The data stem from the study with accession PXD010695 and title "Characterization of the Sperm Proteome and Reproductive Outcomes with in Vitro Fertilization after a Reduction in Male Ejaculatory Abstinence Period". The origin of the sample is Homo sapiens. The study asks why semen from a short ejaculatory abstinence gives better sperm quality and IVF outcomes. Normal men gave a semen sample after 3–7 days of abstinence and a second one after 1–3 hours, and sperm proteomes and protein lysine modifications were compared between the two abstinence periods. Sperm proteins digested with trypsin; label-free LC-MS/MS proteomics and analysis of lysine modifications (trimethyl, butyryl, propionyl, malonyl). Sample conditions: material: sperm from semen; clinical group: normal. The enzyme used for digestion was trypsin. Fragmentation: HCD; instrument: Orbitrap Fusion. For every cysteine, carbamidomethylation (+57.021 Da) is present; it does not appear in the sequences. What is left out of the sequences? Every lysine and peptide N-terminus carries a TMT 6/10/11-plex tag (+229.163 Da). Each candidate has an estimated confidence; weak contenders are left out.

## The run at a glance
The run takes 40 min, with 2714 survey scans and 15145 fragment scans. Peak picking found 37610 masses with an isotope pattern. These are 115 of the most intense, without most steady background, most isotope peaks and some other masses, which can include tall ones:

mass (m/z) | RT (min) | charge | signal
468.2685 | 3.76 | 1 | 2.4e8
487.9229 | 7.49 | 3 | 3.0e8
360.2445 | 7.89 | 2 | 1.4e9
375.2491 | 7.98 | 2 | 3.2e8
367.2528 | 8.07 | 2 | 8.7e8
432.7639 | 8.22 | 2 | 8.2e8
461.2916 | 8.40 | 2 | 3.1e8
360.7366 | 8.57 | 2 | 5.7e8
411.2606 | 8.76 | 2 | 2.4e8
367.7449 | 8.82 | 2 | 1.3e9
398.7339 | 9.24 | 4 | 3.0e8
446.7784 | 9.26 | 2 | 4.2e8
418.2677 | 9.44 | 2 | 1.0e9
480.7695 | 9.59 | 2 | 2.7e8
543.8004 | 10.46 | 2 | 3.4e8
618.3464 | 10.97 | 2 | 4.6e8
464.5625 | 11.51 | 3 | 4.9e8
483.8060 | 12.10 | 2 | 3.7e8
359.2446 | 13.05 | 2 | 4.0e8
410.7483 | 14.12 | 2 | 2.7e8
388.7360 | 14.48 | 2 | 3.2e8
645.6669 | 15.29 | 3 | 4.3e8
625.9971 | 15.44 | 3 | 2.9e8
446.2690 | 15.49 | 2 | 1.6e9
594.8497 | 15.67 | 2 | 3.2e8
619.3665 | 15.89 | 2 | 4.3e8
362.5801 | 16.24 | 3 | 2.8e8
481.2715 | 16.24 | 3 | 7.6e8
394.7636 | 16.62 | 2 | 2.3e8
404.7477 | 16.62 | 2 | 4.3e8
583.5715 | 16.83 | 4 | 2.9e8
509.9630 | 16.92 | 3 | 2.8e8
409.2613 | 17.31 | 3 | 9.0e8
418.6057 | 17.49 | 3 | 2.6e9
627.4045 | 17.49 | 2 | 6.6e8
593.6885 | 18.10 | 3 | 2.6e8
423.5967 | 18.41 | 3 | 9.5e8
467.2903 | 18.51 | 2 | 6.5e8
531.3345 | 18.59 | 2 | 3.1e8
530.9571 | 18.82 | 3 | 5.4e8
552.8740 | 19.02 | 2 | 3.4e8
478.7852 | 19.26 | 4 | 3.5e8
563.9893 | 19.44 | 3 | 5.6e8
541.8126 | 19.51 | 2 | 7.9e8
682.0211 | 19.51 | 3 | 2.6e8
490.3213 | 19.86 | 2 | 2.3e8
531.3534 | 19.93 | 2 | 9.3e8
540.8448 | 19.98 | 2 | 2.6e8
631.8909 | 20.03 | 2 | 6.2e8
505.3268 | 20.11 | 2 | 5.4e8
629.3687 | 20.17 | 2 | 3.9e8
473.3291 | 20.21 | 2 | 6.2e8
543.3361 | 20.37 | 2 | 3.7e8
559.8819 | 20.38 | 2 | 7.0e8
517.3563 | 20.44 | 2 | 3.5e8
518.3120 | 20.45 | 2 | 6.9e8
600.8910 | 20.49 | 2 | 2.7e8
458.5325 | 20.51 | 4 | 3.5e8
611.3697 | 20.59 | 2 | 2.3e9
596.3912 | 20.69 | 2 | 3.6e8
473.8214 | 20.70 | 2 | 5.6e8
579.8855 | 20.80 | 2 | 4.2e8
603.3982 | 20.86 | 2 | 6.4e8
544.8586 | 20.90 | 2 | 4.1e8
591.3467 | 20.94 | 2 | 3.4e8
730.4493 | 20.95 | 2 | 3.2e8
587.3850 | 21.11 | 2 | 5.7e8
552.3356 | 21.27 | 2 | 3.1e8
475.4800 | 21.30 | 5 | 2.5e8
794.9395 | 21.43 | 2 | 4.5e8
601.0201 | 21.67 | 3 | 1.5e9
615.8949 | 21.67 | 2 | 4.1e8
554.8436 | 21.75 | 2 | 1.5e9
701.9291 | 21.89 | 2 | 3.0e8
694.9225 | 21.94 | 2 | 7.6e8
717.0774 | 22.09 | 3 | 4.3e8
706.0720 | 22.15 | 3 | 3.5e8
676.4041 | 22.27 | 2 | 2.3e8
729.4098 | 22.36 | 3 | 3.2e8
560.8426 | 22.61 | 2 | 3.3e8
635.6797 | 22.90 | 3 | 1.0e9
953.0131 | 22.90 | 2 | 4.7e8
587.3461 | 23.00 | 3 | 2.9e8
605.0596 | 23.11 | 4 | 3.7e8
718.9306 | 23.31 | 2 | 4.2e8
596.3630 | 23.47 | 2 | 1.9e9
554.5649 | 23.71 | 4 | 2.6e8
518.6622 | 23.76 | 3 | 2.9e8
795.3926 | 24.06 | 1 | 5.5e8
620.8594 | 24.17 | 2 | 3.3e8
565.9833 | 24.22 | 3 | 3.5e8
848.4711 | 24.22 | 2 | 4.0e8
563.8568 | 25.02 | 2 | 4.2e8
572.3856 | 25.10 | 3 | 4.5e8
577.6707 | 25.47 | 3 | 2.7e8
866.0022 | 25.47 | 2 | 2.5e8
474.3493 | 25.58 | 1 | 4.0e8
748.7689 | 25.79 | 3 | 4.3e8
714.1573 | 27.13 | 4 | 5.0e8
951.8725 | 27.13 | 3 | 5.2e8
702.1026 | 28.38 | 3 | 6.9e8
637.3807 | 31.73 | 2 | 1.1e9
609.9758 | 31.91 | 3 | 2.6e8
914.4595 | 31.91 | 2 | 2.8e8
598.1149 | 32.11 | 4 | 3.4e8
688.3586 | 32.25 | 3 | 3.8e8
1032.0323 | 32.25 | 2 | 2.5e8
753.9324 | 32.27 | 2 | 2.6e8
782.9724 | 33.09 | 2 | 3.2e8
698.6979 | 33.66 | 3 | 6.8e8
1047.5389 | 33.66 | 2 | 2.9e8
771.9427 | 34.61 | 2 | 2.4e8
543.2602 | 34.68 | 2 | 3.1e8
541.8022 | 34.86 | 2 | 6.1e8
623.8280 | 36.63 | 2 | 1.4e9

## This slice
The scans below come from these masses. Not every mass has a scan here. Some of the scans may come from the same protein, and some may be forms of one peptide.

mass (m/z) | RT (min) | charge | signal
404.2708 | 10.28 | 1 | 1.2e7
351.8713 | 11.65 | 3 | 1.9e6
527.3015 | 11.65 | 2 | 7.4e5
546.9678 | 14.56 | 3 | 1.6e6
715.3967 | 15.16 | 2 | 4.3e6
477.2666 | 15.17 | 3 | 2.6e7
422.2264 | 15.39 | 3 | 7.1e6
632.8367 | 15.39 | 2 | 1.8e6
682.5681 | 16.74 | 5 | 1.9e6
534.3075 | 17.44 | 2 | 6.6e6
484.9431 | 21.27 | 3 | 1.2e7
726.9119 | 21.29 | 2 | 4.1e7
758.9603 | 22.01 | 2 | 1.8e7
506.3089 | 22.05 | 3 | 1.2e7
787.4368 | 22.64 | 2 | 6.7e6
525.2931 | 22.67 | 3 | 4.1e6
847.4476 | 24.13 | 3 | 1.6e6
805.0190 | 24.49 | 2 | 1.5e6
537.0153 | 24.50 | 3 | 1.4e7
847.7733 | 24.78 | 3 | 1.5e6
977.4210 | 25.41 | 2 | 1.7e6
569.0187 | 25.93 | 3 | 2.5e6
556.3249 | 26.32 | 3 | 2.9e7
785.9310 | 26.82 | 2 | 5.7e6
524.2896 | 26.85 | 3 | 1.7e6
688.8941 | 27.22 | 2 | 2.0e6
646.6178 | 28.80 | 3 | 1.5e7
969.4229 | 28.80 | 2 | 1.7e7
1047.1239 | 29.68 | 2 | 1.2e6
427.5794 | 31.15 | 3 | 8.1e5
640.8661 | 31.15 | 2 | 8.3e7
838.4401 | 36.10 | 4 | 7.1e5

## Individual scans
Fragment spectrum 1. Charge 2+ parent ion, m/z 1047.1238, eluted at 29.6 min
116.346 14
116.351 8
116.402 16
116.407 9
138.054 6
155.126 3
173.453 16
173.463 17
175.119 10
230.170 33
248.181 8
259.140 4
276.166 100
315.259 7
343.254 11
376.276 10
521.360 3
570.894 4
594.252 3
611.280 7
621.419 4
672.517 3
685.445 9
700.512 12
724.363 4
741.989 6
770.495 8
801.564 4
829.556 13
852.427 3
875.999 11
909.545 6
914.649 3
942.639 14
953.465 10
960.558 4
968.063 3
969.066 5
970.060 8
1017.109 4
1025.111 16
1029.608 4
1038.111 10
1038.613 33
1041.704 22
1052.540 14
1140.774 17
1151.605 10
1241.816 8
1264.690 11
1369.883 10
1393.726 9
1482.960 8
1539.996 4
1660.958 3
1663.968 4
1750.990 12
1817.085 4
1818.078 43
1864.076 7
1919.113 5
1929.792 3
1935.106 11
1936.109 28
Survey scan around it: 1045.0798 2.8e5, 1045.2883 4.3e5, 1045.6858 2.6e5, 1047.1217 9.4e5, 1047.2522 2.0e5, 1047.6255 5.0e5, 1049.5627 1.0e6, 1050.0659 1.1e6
Matches: {"IKELVVTQLGYDTR": 0.99}
Ions assigned: y1 at 175.119, intact tag at 230.170, y2-NH3 at 259.140, y2 at 276.166, a1 at 315.259, b1 at 343.254, y5-NH3 at 594.252, y5 at 611.280, b7(2+) at 621.419, a2 at 672.517, b8(2+) at 685.445, b2 at 700.512, y6 at 724.363, b9(2+) at 741.989, b10(2+) at 770.495, a3 at 801.564, b3 at 829.556, y7 at 852.427, y13(2+) at 875.999, b12(2+) at 909.545, a4 at 914.649, b4 at 942.639, y8 at 953.465, p-H2O(2+) at 1038.111, p-NH3(2+) at 1038.613, b5 at 1041.704, y9 at 1052.540, b6 at 1140.774, y10 at 1151.605, b7 at 1241.816, y11 at 1264.690, b8 at 1369.883, y12 at 1393.726, b9 at 1482.960, b10 at 1539.996, y13 at 1750.990, b12 at 1818.078, b13 at 1919.113

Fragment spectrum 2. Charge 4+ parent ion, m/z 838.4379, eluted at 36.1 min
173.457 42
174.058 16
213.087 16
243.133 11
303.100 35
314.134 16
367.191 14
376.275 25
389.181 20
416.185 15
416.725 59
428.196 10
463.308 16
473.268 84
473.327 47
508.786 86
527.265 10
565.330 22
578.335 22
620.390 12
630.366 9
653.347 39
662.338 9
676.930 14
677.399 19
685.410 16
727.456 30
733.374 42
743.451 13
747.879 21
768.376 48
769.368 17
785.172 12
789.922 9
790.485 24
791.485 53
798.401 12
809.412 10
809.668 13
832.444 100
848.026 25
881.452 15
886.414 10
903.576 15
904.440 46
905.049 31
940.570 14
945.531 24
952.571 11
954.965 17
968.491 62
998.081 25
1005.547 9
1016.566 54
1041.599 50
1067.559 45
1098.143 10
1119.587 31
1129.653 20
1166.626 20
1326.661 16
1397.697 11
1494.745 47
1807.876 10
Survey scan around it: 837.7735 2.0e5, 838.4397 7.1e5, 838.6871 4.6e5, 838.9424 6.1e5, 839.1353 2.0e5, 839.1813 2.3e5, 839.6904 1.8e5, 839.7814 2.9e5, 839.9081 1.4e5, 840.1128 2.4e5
Matches: {"M(ox)GVEAVIALLEATPDTPACVVSLN(deam)GNHAVR": 0.98}
Ions assigned: internal TPD at 314.134, internal PACV at 428.196, internal PACVV at 527.265, y6 at 653.347, b4 at 662.338, b5 at 733.374, y14(2+) at 747.879, y7 at 768.376, y15(2+) at 798.401, b6 at 832.444, y8 at 881.452, y17(2+) at 904.440, b7 at 945.531, b8-CH4SO at 952.571, y18(2+) at 954.965, y9 at 968.491, b8 at 1016.566, y10 at 1067.559, b9 at 1129.653, y11 at 1166.626, y12 at 1326.661, y13 at 1397.697, y14 at 1494.745, y17 at 1807.876

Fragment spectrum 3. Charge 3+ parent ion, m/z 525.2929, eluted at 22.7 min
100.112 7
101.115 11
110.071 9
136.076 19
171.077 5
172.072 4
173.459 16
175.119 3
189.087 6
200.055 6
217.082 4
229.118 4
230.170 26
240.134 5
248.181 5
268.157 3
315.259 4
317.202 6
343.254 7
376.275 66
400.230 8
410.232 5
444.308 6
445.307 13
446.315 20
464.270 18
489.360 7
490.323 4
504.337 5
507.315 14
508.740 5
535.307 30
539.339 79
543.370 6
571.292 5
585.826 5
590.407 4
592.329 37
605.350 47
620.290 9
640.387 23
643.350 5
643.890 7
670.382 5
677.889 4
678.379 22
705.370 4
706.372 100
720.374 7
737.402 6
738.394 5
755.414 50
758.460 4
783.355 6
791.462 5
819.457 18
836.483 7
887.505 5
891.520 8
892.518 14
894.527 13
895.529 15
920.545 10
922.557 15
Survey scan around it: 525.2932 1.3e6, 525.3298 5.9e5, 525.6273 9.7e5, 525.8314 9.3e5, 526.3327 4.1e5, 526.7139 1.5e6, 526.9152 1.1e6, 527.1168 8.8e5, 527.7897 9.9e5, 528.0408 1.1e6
Matches: {"SFAGNLN(deam)TYK": 0.99}
Ions assigned: Imm-Y at 136.076, internal GN at 172.072, internal N(deam)T-CO at 189.087, internal N(deam)T at 217.082, internal LN(deam) at 229.118, intact tag at 230.170, b1 at 317.202, y1 at 376.275, b2 at 464.270, a3 at 507.315, b3 at 535.307, y2 at 539.339, b4 at 592.329, y3 at 640.387, a5 at 678.379, b5 at 706.372, y4-H2O at 737.402, y4-NH3 at 738.394, y4 at 755.414, a6 at 791.462, b6 at 819.457

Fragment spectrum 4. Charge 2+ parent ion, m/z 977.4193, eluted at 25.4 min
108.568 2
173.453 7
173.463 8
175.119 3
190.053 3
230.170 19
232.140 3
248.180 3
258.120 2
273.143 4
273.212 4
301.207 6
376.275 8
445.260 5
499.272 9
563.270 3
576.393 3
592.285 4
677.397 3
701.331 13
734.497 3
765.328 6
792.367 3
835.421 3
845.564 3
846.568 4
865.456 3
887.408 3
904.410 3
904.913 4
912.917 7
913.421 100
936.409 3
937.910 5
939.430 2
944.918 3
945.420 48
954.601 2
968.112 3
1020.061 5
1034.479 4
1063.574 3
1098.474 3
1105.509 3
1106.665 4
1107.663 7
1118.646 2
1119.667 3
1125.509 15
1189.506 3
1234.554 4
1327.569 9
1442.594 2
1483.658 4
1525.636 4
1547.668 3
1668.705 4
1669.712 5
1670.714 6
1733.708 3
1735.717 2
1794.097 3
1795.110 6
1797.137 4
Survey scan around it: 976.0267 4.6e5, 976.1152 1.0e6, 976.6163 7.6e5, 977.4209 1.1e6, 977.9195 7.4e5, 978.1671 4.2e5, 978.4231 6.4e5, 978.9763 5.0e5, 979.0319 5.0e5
Matches: {"AM(ox)DSDWFAENYM(ox)GR": 0.90}
Ions assigned: y1 at 175.119, intact tag at 230.170, y2 at 232.140, a1 at 273.212, b1 at 301.207, b3-CH4SO at 499.272, b3 at 563.270, y5-CH4SO at 592.285, b5-CH4SO at 701.331, b5 at 765.328, y7-CH4SO at 792.367, b6-CH4SO at 887.408, y8-CH4SO at 939.430, p-CH4SO(2+) at 945.420, b7-CH4SO at 1034.479, b7 at 1098.474, b8-CH4SO at 1105.509, y9-CH4SO at 1125.509, y9 at 1189.506, b9-CH4SO at 1234.554, y11-CH4SO at 1327.569, y12-CH4SO at 1442.594

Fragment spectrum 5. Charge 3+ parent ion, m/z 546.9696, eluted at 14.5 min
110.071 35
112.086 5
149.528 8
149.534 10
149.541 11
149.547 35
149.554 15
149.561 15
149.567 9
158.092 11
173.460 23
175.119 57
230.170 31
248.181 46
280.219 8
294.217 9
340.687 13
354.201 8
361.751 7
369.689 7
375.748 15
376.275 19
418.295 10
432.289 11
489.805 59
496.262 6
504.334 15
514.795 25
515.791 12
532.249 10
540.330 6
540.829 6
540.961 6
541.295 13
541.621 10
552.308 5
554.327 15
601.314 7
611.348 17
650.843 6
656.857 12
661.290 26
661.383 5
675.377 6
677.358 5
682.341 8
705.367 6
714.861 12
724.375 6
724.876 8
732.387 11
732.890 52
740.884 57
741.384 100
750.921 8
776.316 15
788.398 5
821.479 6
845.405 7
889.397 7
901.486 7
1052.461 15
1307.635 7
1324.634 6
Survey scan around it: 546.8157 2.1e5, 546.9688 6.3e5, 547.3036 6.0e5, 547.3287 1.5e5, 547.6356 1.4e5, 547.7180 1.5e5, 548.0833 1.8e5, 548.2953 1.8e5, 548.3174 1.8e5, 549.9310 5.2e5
Matches: {"KYIDENQDR": 0.99}
Ions assigned: Imm-R-NH3 at 112.086, y1-NH3 at 158.092, y1 at 175.119, intact tag at 230.170, b1(2+) at 294.217, b2(2+) at 375.748, b3(2+) at 432.289, b4(2+) at 489.805, y4 at 532.249, p-H2O(3+) at 540.961, p-NH3(3+) at 541.295, b5(2+) at 554.327, b6(2+) at 611.348, y5 at 661.290, b7(2+) at 675.377, b8-NH3(2+) at 724.375, b8-NH3(2+) isotope at 724.876, b8(2+) at 732.890, y6 at 776.316, y7 at 889.397, y8 at 1052.461

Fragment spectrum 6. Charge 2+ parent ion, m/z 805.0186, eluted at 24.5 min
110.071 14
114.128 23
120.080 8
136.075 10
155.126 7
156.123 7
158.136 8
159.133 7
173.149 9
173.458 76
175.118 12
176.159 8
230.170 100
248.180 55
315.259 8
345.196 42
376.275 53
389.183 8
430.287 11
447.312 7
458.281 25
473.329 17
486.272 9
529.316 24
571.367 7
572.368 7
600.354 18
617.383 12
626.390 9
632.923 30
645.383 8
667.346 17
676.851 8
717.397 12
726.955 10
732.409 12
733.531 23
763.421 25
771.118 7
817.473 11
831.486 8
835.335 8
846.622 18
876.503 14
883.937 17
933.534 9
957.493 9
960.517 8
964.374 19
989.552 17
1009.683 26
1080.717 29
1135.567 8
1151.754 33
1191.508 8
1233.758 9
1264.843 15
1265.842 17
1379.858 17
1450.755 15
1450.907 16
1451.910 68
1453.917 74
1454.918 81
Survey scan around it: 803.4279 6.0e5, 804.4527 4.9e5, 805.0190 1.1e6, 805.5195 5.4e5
Matches: {"DIAAYIKK": 0.99}
Ions assigned: Imm-Y at 136.075, intact tag at 230.170, b1 at 345.196, y1 at 376.275, a2 at 430.287, b2 at 458.281, b3 at 529.316, b4 at 600.354, b7(2+) at 617.383, y7(2+) at 632.923, y2 at 733.531, b5 at 763.421, y3 at 846.622, b6 at 876.503, y4 at 1009.683, y5 at 1080.717, y6 at 1151.754, b7 at 1233.758, y7 at 1264.843, y7 isotope at 1265.842

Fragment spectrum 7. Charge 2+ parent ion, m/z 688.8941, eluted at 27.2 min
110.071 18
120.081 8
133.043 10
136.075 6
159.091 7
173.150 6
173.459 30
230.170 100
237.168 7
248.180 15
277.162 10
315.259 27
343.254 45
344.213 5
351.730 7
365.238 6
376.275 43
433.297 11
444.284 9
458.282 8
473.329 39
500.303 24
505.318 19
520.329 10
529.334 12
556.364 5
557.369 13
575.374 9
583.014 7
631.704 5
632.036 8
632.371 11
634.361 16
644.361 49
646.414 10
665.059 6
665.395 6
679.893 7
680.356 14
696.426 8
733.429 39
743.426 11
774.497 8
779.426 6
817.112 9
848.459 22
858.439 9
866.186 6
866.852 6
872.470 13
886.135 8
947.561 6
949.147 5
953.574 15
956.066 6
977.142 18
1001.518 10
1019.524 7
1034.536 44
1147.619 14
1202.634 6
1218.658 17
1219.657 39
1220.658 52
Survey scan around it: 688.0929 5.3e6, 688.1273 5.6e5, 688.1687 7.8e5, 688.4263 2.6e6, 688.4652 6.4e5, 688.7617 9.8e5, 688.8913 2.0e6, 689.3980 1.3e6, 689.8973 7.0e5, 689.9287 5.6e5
Matches: {"IWDVEEK": 0.99}
Ions assigned: Imm-W at 159.091, intact tag at 230.170, a1 at 315.259, b1 at 343.254, y1 at 376.275, y2 at 505.318, b2 at 529.334, y3 at 634.361, b3 at 644.361, p-H2O(2+) at 679.893, y4 at 733.429, b4 at 743.426, y5 at 848.459, b5 at 872.470, b6 at 1001.518, y6 at 1034.536

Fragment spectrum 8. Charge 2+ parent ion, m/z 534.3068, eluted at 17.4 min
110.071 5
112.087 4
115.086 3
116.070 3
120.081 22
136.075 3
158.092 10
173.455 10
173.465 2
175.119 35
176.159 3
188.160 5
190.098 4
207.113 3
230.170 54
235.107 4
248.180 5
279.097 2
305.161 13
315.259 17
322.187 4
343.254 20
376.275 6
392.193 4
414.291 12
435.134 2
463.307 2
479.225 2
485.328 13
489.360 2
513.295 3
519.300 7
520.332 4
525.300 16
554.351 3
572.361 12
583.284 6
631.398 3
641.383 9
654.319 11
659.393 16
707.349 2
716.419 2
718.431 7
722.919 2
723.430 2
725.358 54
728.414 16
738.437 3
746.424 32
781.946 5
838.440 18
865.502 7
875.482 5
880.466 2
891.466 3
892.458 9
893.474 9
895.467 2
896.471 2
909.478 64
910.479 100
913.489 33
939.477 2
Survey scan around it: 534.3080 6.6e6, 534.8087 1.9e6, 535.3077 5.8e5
Matches: {"IAASSSFR": 0.99}
Ions assigned: Imm-R-NH3 at 112.087, Imm-F at 120.081, y1-NH3 at 158.092, y1 at 175.119, internal SF-CO at 207.113, intact tag at 230.170, internal SF at 235.107, y2-NH3 at 305.161, a1 at 315.259, y2 at 322.187, b1 at 343.254, y3-NH3 at 392.193, b2 at 414.291, y4-NH3 at 479.225, b3 at 485.328, p-H2O(2+) at 525.300, b4-H2O at 554.351, b4 at 572.361, y5 at 583.284, a5 at 631.398, b5-H2O at 641.383, y6 at 654.319, b5 at 659.393, y7-H2O at 707.349, a6 at 718.431, y7 at 725.358, b6-H2O at 728.414, b6 at 746.424, b7-H2O at 875.482

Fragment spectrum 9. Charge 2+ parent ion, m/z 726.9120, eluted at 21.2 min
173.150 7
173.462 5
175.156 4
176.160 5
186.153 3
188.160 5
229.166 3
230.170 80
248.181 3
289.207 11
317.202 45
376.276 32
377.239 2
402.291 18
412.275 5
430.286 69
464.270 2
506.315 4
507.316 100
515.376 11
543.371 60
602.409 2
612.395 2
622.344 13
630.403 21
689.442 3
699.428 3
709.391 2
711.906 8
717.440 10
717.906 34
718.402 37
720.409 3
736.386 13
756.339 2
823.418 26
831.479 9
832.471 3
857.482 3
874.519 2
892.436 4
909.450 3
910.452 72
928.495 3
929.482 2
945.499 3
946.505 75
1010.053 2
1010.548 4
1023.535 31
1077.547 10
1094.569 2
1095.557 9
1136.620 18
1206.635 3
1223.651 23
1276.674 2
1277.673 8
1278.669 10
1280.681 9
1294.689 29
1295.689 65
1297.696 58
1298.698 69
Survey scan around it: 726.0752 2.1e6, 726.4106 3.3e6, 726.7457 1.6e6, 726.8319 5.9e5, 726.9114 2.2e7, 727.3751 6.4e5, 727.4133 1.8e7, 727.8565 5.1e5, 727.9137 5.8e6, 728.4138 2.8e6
Matches: {"SLISSNDMK": 0.99}
Ions assigned: intact tag at 230.170, a1 at 289.207, b1 at 317.202, y1 at 376.276, a2 at 402.291, b2-H2O at 412.275, b2 at 430.286, y2 at 507.316, a3 at 515.376, b3 at 543.371, a4 at 602.409, b4-H2O at 612.395, y3 at 622.344, b4 at 630.403, a5 at 689.442, b5-H2O at 699.428, b5 at 717.440, p-H2O(2+) at 717.906, p-NH3(2+) at 718.402, y4 at 736.386, y5 at 823.418, b6 at 831.479, y6-H2O at 892.436, y6 at 910.452, b7-H2O at 928.495, b7-NH3 at 929.482, b7 at 946.505, y7 at 1023.535, b8 at 1077.547, y8 at 1136.620

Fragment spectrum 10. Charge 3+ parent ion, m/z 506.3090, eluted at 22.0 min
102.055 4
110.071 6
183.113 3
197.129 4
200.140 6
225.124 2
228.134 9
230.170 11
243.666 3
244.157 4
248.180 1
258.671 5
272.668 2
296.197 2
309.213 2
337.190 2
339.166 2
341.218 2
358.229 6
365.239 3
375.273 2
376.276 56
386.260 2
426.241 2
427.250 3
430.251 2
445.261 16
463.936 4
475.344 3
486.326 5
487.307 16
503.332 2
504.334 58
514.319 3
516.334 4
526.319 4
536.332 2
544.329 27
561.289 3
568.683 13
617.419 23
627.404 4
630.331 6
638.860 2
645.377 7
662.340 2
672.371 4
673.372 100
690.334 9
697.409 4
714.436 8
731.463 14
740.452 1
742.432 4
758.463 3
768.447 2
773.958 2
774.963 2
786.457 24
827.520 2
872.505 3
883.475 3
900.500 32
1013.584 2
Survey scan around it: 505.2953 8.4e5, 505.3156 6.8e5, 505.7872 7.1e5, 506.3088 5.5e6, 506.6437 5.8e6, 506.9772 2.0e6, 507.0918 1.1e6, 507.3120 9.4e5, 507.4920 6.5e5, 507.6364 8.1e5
Matches: {"QSVEINLQK": 0.99}
Ions assigned: Imm-E at 102.055, internal IN-CO at 200.140, internal IN at 228.134, intact tag at 230.170, y2-NH3(2+) at 244.157, y3(2+) at 309.213, internal INL at 341.218, b1 at 358.229, y1 at 376.276, b2-H2O at 427.250, b2 at 445.261, y2-H2O at 486.326, y2 at 504.334, a3 at 516.334, b3-H2O at 526.319, b3 at 544.329, y3 at 617.419, a4 at 645.377, b4 at 673.372, y4-NH3 at 714.436, y4 at 731.463, a5 at 758.463, b5-H2O at 768.447, b5 at 786.457, y5-NH3 at 827.520, a6 at 872.505, b6-NH3 at 883.475, b6 at 900.500, b7 at 1013.584

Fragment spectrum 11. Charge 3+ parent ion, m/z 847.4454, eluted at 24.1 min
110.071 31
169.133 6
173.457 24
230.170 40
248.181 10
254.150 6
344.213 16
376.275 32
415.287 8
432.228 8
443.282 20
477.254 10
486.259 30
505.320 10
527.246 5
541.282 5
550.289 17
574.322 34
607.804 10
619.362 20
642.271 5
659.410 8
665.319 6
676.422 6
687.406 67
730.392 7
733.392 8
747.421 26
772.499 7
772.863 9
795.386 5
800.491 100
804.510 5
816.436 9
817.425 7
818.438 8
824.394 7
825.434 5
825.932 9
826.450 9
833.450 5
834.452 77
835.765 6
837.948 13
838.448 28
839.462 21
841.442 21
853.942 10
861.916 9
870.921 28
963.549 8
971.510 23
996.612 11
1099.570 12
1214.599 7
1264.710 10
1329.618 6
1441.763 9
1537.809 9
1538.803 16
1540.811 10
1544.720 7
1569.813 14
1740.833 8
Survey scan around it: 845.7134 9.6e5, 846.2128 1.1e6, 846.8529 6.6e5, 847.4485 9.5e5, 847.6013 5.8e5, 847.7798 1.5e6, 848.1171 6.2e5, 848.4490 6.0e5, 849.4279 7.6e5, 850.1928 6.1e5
Matches: {"NVMLLPVGSADDGAHSQNEK": 0.99}
Ions assigned: Imm-H at 110.071, intact tag at 230.170, internal PVG at 254.150, b1 at 344.213, y1 at 376.275, a2 at 415.287, b2 at 443.282, y6-H2O(2+) at 477.254, y6(2+) at 486.259, y2 at 505.320, internal PVGSAD at 527.246, y8-H2O(2+) at 541.282, y8(2+) at 550.289, b3 at 574.322, y9(2+) at 607.804, y3 at 619.362, a4 at 659.410, y10(2+) at 665.319, b4 at 687.406, y4-NH3 at 730.392, y4 at 747.421, a5 at 772.499, y13(2+) at 772.863, b5 at 800.491, y5-H2O at 816.436, y5-NH3 at 817.425, y5 at 834.452, p-H2O(3+) at 841.442, b15(2+) at 853.942, y15-H2O(2+) at 861.916, y15(2+) at 870.921, y6 at 971.510, b7 at 996.612, y8 at 1099.570, y9 at 1214.599, y10 at 1329.618, b12 at 1441.763, y13 at 1544.720, b14 at 1569.813, y15 at 1740.833

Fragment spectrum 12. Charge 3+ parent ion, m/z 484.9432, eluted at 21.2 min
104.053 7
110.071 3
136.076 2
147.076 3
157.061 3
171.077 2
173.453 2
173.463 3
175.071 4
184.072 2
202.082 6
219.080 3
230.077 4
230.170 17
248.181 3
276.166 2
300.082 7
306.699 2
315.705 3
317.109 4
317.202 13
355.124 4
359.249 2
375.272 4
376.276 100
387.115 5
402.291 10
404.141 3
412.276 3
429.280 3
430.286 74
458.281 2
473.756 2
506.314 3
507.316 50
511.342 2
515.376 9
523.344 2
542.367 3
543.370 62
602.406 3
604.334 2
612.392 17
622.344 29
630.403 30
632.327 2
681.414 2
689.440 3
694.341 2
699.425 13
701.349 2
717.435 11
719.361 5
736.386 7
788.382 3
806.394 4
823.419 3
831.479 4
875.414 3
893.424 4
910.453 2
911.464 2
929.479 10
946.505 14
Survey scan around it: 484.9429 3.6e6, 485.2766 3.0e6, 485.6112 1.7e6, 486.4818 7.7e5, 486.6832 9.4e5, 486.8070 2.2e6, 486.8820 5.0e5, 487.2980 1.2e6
The same neutral mass as scan 9, in a different charge state and at about the same time. Recurring here: that scan's b6, b7, y1, y2, y3, y4, y5 and y6.
Matches: {"SLISSNDMK": 0.99}
Ions assigned: Imm-M at 104.053, internal SS-CO at 147.076, internal SS-H2O at 157.061, internal SS at 175.071, internal SN-H2O at 184.072, internal SN at 202.082, internal ND at 230.077, intact tag at 230.170, internal SND at 317.109, b1 at 317.202, y1-NH3 at 359.249, y1 at 376.276, a2 at 402.291, internal SSND at 404.141, b2-H2O at 412.276, b2 at 430.286, y2 at 507.316, a3 at 515.376, b3 at 543.370, a4 at 602.406, y3-H2O at 604.334, b4-H2O at 612.392, y3 at 622.344, b4 at 630.403, a5 at 689.440, b5-H2O at 699.425, b5 at 717.435, y4-NH3 at 719.361, y4 at 736.386, y5-NH3 at 806.394, y5 at 823.419, b6 at 831.479, y6-NH3 at 893.424, y6 at 910.453, b7-NH3 at 929.479, b7 at 946.505

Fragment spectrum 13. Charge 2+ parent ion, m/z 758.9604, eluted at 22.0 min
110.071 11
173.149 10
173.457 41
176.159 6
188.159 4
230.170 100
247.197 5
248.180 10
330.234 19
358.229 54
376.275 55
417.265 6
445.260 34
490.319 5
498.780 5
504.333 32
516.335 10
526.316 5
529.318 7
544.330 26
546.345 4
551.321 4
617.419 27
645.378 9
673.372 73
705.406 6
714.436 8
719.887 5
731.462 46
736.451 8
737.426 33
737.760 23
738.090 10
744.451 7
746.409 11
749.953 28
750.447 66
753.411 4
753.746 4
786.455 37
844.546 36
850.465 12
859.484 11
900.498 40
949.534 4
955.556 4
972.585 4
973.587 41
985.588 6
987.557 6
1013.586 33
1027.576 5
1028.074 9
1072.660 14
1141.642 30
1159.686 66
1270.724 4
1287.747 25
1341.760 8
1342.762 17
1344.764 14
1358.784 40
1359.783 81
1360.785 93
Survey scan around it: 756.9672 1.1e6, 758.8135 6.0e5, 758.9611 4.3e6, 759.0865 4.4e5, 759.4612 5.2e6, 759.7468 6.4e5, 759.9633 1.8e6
The same neutral mass as scan 10, at another charge and at about the same time. Shared peaks include that scan's b4, b5, b6, b7, y1, y2, y3 and y4.
Matches: {"QSVEINLQK": 0.99}
Ions assigned: intact tag at 230.170, a1 at 330.234, b1 at 358.229, y1 at 376.275, a2 at 417.265, b2 at 445.260, y2 at 504.333, a3 at 516.335, b3-H2O at 526.316, b3 at 544.330, y3 at 617.419, a4 at 645.378, b4 at 673.372, y4-NH3 at 714.436, y4 at 731.462, p-H2O(2+) at 749.953, p-NH3(2+) at 750.447, b5 at 786.455, y5 at 844.546, b6 at 900.498, y6 at 973.587, a7 at 985.588, b7 at 1013.586, y7 at 1072.660, b8 at 1141.642, y8 at 1159.686

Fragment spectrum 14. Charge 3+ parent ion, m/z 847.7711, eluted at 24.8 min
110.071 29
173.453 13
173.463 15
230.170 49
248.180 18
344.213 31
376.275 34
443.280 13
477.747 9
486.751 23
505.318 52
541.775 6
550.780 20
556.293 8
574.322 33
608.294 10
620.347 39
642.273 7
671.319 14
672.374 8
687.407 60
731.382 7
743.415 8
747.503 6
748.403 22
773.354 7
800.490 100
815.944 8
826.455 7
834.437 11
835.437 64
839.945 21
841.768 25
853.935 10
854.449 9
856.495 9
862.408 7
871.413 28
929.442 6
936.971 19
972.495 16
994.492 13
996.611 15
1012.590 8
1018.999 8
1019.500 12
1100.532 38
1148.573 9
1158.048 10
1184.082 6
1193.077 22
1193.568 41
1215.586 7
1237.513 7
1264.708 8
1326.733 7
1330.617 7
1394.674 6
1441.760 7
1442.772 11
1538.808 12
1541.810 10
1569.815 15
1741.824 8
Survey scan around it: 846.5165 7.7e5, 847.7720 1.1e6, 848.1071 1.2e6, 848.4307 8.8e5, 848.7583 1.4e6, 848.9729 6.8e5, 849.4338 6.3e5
Relative to scan 11, the neutral mass is about 0.98 Da heavier. Shared peaks include that scan's b4, b5, b7, b12, b14, b15(2+), y1 and y2. Moved by the same mass, divided by the ion's charge: that scan's y3 to 620.347, y4 to 748.403, y5 to 835.437, y6 to 972.495, y6(2+) to 486.751.
Matches: {"NVMLLPVGSADDGAHSQN(deam)EK": 0.99}
Ions assigned: Imm-H at 110.071, intact tag at 230.170, b1 at 344.213, y1 at 376.275, b2 at 443.280, y6-H2O(2+) at 477.747, y6(2+) at 486.751, y2 at 505.318, y8-H2O(2+) at 541.775, y8(2+) at 550.780, b3 at 574.322, y9(2+) at 608.294, y3 at 620.347, b4 at 687.407, y4-NH3 at 731.382, y4 at 748.403, y13(2+) at 773.354, b5 at 800.490, y5 at 835.437, p-H2O(3+) at 841.768, b15(2+) at 853.935, y15-H2O(2+) at 862.408, y15(2+) at 871.413, y6 at 972.495, b7 at 996.611, b18(2+) at 1018.999, b18(2+) isotope at 1019.500, y9 at 1215.586, b11 at 1326.733, y10 at 1330.617, b12 at 1441.760, b12 isotope at 1442.772, a14 at 1541.810, b14 at 1569.815, y15 at 1741.824

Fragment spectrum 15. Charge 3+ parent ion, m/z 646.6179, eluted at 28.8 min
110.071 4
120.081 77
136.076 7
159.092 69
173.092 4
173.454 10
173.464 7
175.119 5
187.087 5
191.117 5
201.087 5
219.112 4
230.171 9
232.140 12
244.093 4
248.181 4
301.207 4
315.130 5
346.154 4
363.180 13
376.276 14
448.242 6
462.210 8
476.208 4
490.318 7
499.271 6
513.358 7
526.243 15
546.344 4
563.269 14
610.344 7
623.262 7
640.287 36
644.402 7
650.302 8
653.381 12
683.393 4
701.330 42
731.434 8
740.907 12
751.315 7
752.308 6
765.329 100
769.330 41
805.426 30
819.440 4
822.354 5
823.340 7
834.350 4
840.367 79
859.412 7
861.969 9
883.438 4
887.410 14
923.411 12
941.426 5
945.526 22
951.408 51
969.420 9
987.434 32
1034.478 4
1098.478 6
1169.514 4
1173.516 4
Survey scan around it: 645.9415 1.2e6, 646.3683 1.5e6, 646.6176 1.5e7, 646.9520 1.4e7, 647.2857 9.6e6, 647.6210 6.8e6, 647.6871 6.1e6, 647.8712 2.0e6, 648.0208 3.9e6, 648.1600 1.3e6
Compared with scan 4, this peptide measures about 15.99 Da lighter. The peaks in common include scan 4's b1, b3, b5, b7, y1 and y2. Shifted by that mass: that scan's y9 to 1173.516.
Matches: {"AM(ox)DSDWFAENYMGR": 0.99}
Ions assigned: Imm-F at 120.081, Imm-Y at 136.076, Imm-W at 159.092, internal AE-CO at 173.092, y1 at 175.119, internal FA-CO at 191.117, internal AE at 201.087, internal FA at 219.112, intact tag at 230.171, y2 at 232.140, internal EN at 244.093, b1 at 301.207, internal AEN at 315.130, y3-NH3 at 346.154, y3 at 363.180, b2 at 448.242, b3-CH4SO at 499.271, y4 at 526.243, b3 at 563.269, y5-NH3 at 623.262, y5 at 640.287, b4 at 650.302, b5-CH4SO at 701.330, y6-H2O at 751.315, y6-NH3 at 752.308, b5 at 765.329, y6 at 769.330, y7-H2O at 822.354, y7-NH3 at 823.340, y7 at 840.367, b6-CH4SO at 887.410, a6 at 923.411, b6 at 951.408, y8-H2O at 969.420, y8 at 987.434, b7-CH4SO at 1034.478, b7 at 1098.478, b8 at 1169.514, y9 at 1173.516

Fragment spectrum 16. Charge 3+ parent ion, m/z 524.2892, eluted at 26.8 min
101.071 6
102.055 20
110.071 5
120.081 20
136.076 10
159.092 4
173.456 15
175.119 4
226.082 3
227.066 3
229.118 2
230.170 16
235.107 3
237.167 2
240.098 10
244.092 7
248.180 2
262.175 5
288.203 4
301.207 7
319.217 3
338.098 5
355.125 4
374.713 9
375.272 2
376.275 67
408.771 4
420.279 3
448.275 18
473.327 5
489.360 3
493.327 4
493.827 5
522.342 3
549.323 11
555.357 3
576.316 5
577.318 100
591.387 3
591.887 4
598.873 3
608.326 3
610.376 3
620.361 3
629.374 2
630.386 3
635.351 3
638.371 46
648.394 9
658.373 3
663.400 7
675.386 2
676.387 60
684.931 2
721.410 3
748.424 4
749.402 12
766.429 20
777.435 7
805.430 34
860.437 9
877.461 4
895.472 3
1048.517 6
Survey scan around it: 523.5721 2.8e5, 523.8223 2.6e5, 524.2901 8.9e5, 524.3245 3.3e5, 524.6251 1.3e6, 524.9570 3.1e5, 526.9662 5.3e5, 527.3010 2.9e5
Matches: {"AFEVEQDFK": 0.99}
Ions assigned: Imm-Q at 101.071, Imm-E at 102.055, Imm-F at 120.081, internal EV at 229.118, intact tag at 230.170, internal QD at 244.092, y2(2+) at 262.175, b1 at 301.207, y4-H2O(2+) at 374.713, y1 at 376.275, a2 at 420.279, b2 at 448.275, a3 at 549.323, b3 at 577.318, y3-H2O at 620.361, y3 at 638.371, a4 at 648.394, b4-H2O at 658.373, b4 at 676.387, y4-H2O at 748.424, y4-NH3 at 749.402, y4 at 766.429, a5 at 777.435, b5 at 805.430, y5-H2O at 877.461, y5 at 895.472, b7 at 1048.517

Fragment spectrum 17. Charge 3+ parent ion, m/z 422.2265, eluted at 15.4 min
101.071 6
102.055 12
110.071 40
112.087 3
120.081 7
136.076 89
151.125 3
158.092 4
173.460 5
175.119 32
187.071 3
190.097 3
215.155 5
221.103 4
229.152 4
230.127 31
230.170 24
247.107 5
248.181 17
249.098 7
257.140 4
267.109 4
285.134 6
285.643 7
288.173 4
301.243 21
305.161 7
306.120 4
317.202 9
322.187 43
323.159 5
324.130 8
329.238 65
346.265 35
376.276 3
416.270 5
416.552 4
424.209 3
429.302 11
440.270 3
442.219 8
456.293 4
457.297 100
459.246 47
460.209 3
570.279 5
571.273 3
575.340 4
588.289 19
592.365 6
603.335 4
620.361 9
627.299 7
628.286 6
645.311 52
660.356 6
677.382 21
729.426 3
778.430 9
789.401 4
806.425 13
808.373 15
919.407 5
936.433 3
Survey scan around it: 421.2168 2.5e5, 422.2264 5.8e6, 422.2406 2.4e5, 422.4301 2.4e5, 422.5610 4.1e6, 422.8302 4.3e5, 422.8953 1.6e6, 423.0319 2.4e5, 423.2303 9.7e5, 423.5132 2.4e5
Matches: {"VQYGEHFR": 0.99}
Ions assigned: Imm-Q at 101.071, Imm-E at 102.055, Imm-H at 110.071, Imm-R-NH3 at 112.087, Imm-F at 120.081, Imm-Y at 136.076, y1-NH3 at 158.092, y1 at 175.119, internal GE at 187.071, y3(2+) at 230.127, intact tag at 230.170, internal EH-H2O at 249.098, internal HF-CO at 257.140, internal EH at 267.109, internal HF at 285.134, y4-H2O(2+) at 285.643, a1 at 301.243, y2-NH3 at 305.161, internal GEH-H2O at 306.120, y2 at 322.187, y5(2+) at 323.159, internal GEH at 324.130, b1 at 329.238, p-NH3(3+) at 416.552, a2 at 429.302, b2-NH3 at 440.270, y3-NH3 at 442.219, b2 at 457.297, y3 at 459.246, y7-NH3(2+) at 460.209, y4-H2O at 570.279, y4 at 588.289, a3 at 592.365, b3-NH3 at 603.335, b3 at 620.361, y5-H2O at 627.299, y5-NH3 at 628.286, y5 at 645.311, b4-NH3 at 660.356, b4 at 677.382, a5 at 778.430, b5-NH3 at 789.401, b5 at 806.425, y6 at 808.373, y7-NH3 at 919.407, y7 at 936.433

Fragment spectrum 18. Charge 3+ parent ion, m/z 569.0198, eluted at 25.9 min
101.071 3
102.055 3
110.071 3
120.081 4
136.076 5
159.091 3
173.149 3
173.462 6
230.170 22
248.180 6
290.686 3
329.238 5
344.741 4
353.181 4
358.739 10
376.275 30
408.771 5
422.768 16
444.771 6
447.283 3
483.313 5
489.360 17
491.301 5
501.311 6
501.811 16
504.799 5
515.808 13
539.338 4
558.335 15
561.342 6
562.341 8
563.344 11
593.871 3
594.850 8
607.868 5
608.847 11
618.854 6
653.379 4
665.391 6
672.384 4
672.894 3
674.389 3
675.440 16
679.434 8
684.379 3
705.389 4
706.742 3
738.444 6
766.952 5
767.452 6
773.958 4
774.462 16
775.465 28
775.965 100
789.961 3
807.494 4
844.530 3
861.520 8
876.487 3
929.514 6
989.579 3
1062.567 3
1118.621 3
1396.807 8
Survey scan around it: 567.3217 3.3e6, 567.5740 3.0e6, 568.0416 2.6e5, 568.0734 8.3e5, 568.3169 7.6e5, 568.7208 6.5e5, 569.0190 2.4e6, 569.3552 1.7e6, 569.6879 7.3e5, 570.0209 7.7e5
Matches: {"KEQWWLK": 0.99}
Ions assigned: Imm-Q at 101.071, Imm-E at 102.055, Imm-W at 159.091, intact tag at 230.170, b2(2+) at 358.739, y1 at 376.275, b3(2+) at 422.768, y2 at 489.360, b4(2+) at 515.808, p-NH3(3+) at 563.344, b5(2+) at 608.847, b6(2+) at 665.391, y3 at 675.440, b3 at 844.530, y4 at 861.520, y5 at 989.579, y6 at 1118.621

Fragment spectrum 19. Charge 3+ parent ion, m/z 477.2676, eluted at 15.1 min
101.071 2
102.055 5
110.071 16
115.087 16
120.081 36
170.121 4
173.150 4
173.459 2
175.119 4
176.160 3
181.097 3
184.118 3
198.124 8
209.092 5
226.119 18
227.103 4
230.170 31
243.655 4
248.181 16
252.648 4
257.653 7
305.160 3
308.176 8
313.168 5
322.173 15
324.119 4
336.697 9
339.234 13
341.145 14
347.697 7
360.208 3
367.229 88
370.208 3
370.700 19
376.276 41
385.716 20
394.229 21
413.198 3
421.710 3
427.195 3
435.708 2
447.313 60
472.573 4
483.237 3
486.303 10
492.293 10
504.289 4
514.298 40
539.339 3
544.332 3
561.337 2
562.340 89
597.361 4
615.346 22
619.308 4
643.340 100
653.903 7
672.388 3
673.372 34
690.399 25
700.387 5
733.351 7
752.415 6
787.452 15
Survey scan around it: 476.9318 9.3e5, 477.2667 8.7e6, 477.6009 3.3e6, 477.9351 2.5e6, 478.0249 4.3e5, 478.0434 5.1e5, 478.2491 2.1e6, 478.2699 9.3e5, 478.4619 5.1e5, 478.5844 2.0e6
Matches: {"HFEPQDAK": 0.99}
Ions assigned: Imm-Q at 101.071, Imm-E at 102.055, Imm-H at 110.071, Imm-F at 120.081, b1(2+) at 184.118, internal PQ-CO at 198.124, internal EP-H2O at 209.092, internal PQ at 226.119, internal EP at 227.103, intact tag at 230.170, b2(2+) at 257.653, b3-H2O(2+) at 313.168, b3(2+) at 322.173, y4-H2O(2+) at 336.697, a1 at 339.234, internal PQD at 341.145, b1 at 367.229, b4(2+) at 370.700, y1 at 376.276, y5-NH3(2+) at 385.716, y5(2+) at 394.229, y2 at 447.313, b6-H2O(2+) at 483.237, a2 at 486.303, b2 at 514.298, y3-H2O at 544.332, y3 at 562.340, a3 at 615.346, b3 at 643.340, y4-H2O at 672.388, y4-NH3 at 673.372, y4 at 690.399, y5 at 787.452

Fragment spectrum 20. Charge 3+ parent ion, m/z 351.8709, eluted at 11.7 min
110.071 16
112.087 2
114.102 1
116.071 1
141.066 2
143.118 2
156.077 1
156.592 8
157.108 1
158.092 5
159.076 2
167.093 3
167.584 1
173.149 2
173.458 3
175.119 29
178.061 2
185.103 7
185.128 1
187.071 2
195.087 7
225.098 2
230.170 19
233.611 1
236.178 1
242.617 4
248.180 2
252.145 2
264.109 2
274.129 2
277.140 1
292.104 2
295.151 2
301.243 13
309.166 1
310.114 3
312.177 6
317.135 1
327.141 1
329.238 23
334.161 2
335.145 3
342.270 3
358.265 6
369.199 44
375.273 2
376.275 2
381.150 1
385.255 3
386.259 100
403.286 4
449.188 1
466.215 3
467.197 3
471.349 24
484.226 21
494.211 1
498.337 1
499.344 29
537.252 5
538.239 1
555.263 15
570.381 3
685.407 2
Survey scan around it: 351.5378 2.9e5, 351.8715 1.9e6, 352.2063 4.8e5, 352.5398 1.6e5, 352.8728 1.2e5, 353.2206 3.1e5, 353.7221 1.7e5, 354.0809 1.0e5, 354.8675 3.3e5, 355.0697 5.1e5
Matches: {"VGIADGHR": 0.99}
Ions assigned: Imm-H at 110.071, Imm-R-NH3 at 112.087, y2(2+) at 156.592, y1-H2O at 157.108, y1-NH3 at 158.092, internal AD-CO at 159.076, internal GH-CO at 167.093, y1 at 175.119, y3(2+) at 185.103, internal IA at 185.128, internal AD at 187.071, internal GH at 195.087, intact tag at 230.170, y4-H2O(2+) at 233.611, y4(2+) at 242.617, y2-NH3 at 295.151, a1 at 301.243, internal DGH at 310.114, y2 at 312.177, b1 at 329.238, a2 at 358.265, y3 at 369.199, internal ADGH at 381.150, b2 at 386.259, y4-H2O at 466.215, y4-NH3 at 467.197, a3 at 471.349, y4 at 484.226, b3 at 499.344, y5-H2O at 537.252, y5-NH3 at 538.239, y5 at 555.263, b4 at 570.381, b5 at 685.407

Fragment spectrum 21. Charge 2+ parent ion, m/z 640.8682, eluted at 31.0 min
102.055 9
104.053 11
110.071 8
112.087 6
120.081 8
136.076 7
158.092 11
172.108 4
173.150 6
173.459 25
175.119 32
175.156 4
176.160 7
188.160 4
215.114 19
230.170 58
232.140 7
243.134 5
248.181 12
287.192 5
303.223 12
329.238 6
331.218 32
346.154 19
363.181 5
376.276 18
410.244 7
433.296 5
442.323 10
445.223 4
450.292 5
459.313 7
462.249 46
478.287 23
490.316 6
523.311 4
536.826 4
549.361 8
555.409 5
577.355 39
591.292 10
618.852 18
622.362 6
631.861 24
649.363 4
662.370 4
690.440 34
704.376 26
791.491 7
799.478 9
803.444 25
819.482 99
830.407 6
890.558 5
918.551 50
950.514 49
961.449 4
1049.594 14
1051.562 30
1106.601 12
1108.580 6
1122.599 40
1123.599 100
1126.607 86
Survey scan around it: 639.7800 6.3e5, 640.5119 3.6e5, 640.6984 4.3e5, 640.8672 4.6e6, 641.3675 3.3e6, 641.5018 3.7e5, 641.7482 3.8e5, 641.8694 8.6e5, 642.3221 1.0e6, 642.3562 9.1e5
Matches: {"TFVLEVMGR": 0.99}
Ions assigned: Imm-E at 102.055, Imm-M at 104.053, Imm-R-NH3 at 112.087, Imm-F at 120.081, y1-NH3 at 158.092, y1 at 175.119, y2-NH3 at 215.114, intact tag at 230.170, y2 at 232.140, internal LE at 243.134, a1 at 303.223, b1 at 331.218, y3-NH3 at 346.154, y3 at 363.181, y4-NH3 at 445.223, a2 at 450.292, y4 at 462.249, b2 at 478.287, a3 at 549.361, b3 at 577.355, y5 at 591.292, p-H2O(2+) at 631.861, b4 at 690.440, y6 at 704.376, a5 at 791.491, y7 at 803.444, b5 at 819.482, a6 at 890.558, b6 at 918.551, y8 at 950.514, b7 at 1049.594

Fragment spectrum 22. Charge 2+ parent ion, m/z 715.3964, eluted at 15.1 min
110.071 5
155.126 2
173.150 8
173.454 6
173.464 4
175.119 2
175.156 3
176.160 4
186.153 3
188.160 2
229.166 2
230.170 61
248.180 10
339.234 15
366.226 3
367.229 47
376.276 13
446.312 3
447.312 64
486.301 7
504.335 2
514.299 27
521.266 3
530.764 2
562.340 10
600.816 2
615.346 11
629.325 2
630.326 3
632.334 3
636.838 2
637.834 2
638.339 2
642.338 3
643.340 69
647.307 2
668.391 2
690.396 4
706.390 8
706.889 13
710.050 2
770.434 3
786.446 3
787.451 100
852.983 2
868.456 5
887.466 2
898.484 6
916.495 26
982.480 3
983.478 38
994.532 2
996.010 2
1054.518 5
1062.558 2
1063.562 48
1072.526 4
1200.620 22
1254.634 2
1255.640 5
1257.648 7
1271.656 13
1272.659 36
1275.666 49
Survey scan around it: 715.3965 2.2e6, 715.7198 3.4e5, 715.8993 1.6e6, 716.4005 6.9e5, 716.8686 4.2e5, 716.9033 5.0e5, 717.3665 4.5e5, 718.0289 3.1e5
Same neutral mass as scan 19, at another charge and at about the same time. Shared peaks include scan 19's b1, b2, b3, y1, y2, y3, y4 and y5.
Matches: {"HFEPQDAK": 0.99}
Ions assigned: Imm-H at 110.071, intact tag at 230.170, a1 at 339.234, b1 at 367.229, y1 at 376.276, y2 at 447.312, a2 at 486.301, b2 at 514.299, y3 at 562.340, a3 at 615.346, b3 at 643.340, y4 at 690.396, p-H2O(2+) at 706.390, p-NH3(2+) at 706.889, y5 at 787.451, b5 at 868.456, y6-H2O at 898.484, y6 at 916.495, b6 at 983.478, b7 at 1054.518, y7 at 1063.562

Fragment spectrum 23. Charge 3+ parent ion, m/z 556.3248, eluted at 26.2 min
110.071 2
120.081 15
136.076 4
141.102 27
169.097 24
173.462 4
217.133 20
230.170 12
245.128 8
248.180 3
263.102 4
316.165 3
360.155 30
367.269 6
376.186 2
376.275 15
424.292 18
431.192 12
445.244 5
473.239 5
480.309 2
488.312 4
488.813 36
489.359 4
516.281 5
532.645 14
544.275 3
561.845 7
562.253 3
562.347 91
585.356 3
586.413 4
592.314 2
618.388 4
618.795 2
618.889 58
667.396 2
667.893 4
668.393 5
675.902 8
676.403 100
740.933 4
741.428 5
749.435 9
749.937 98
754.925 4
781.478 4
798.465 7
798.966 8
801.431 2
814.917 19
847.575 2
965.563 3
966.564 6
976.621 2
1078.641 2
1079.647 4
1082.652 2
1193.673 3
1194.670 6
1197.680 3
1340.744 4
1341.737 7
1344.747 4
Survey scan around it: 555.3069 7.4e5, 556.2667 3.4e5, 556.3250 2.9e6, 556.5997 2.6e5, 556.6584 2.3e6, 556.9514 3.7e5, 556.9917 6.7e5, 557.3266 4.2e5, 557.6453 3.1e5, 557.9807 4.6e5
Matches: unknown

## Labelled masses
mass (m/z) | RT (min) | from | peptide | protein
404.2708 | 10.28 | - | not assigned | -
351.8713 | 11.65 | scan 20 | VGIADGHR | PFKP
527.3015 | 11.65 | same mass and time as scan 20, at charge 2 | VGIADGHR | PFKP
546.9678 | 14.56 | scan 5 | KYIDENQDR | CNDP2
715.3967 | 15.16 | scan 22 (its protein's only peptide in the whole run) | HFEPQDAK | UBL4B (rests on one peptide)
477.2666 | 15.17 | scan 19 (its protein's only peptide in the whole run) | HFEPQDAK | UBL4B (rests on one peptide)
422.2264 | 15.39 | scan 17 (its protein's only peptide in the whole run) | VQYGEHFR | FAM209A (rests on one peptide)
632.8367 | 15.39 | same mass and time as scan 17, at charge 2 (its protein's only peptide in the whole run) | VQYGEHFR | FAM209A (rests on one peptide)
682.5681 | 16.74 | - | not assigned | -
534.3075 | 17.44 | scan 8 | IAASSSFR | SH3GL1
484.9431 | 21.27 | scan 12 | SLISSNDMK | CCIN
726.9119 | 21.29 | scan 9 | SLISSNDMK | CCIN
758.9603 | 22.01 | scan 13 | QSVEINLQK | CCIN
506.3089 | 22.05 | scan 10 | QSVEINLQK | CCIN
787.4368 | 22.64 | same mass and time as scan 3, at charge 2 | SFAGNLN(deam)TYK | PFKP
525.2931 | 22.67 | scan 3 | SFAGNLN(deam)TYK | PFKP
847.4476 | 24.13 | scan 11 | NVMLLPVGSADDGAHSQNEK | CNDP2
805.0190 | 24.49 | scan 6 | DIAAYIKK | DYNLL2
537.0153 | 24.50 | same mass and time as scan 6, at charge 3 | DIAAYIKK | DYNLL2
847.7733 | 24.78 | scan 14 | NVMLLPVGSADDGAHSQN(deam)EK | CNDP2
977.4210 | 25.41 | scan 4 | AM(ox)DSDWFAENYM(ox)GR | HADHB
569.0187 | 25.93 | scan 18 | KEQWWLK | PFKP (or a close relative)
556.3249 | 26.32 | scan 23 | not assigned | -
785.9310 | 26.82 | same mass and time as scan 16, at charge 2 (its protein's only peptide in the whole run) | AFEVEQDFK | WDR64 (rests on one peptide)
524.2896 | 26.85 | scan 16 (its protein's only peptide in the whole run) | AFEVEQDFK | WDR64 (rests on one peptide)
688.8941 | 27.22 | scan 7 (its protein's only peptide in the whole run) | IWDVEEK | WDR62 (rests on one peptide)
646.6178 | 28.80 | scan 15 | AM(ox)DSDWFAENYMGR | HADHB
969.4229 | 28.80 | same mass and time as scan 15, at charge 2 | AM(ox)DSDWFAENYMGR | HADHB
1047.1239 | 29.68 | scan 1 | IKELVVTQLGYDTR | PFKP
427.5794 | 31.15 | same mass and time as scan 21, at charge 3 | TFVLEVMGR | PFKP (or a close relative)
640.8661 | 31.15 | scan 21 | TFVLEVMGR | PFKP (or a close relative)
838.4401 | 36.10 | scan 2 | M(ox)GVEAVIALLEATPDTPACVVSLN(deam)GNHAVR | PFKP

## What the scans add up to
- Scans 1, 2, 3, 18, 20 and 21: 6 peptides of ATP-dependent 6-phosphofructokinase, platelet type (PFKP, Q01813). These scans cover residues 211-219, 288-301, 325-354, 386-395, 435-442 and 747-753 of its 784 residues. 2 of the peptides could also come from a close relative.
- Scans 5, 11 and 14: 2 peptides of Cytosolic non-specific dipeptidase (CNDP2, Q96KP4). These scans cover residues 9-17 and 431-450 of its 475 residues.
- Scans 9, 10, 12 and 13: 2 peptides of Calicin (CCIN, Q13939). These scans cover residues 55-63 and 486-494 of its 588 residues.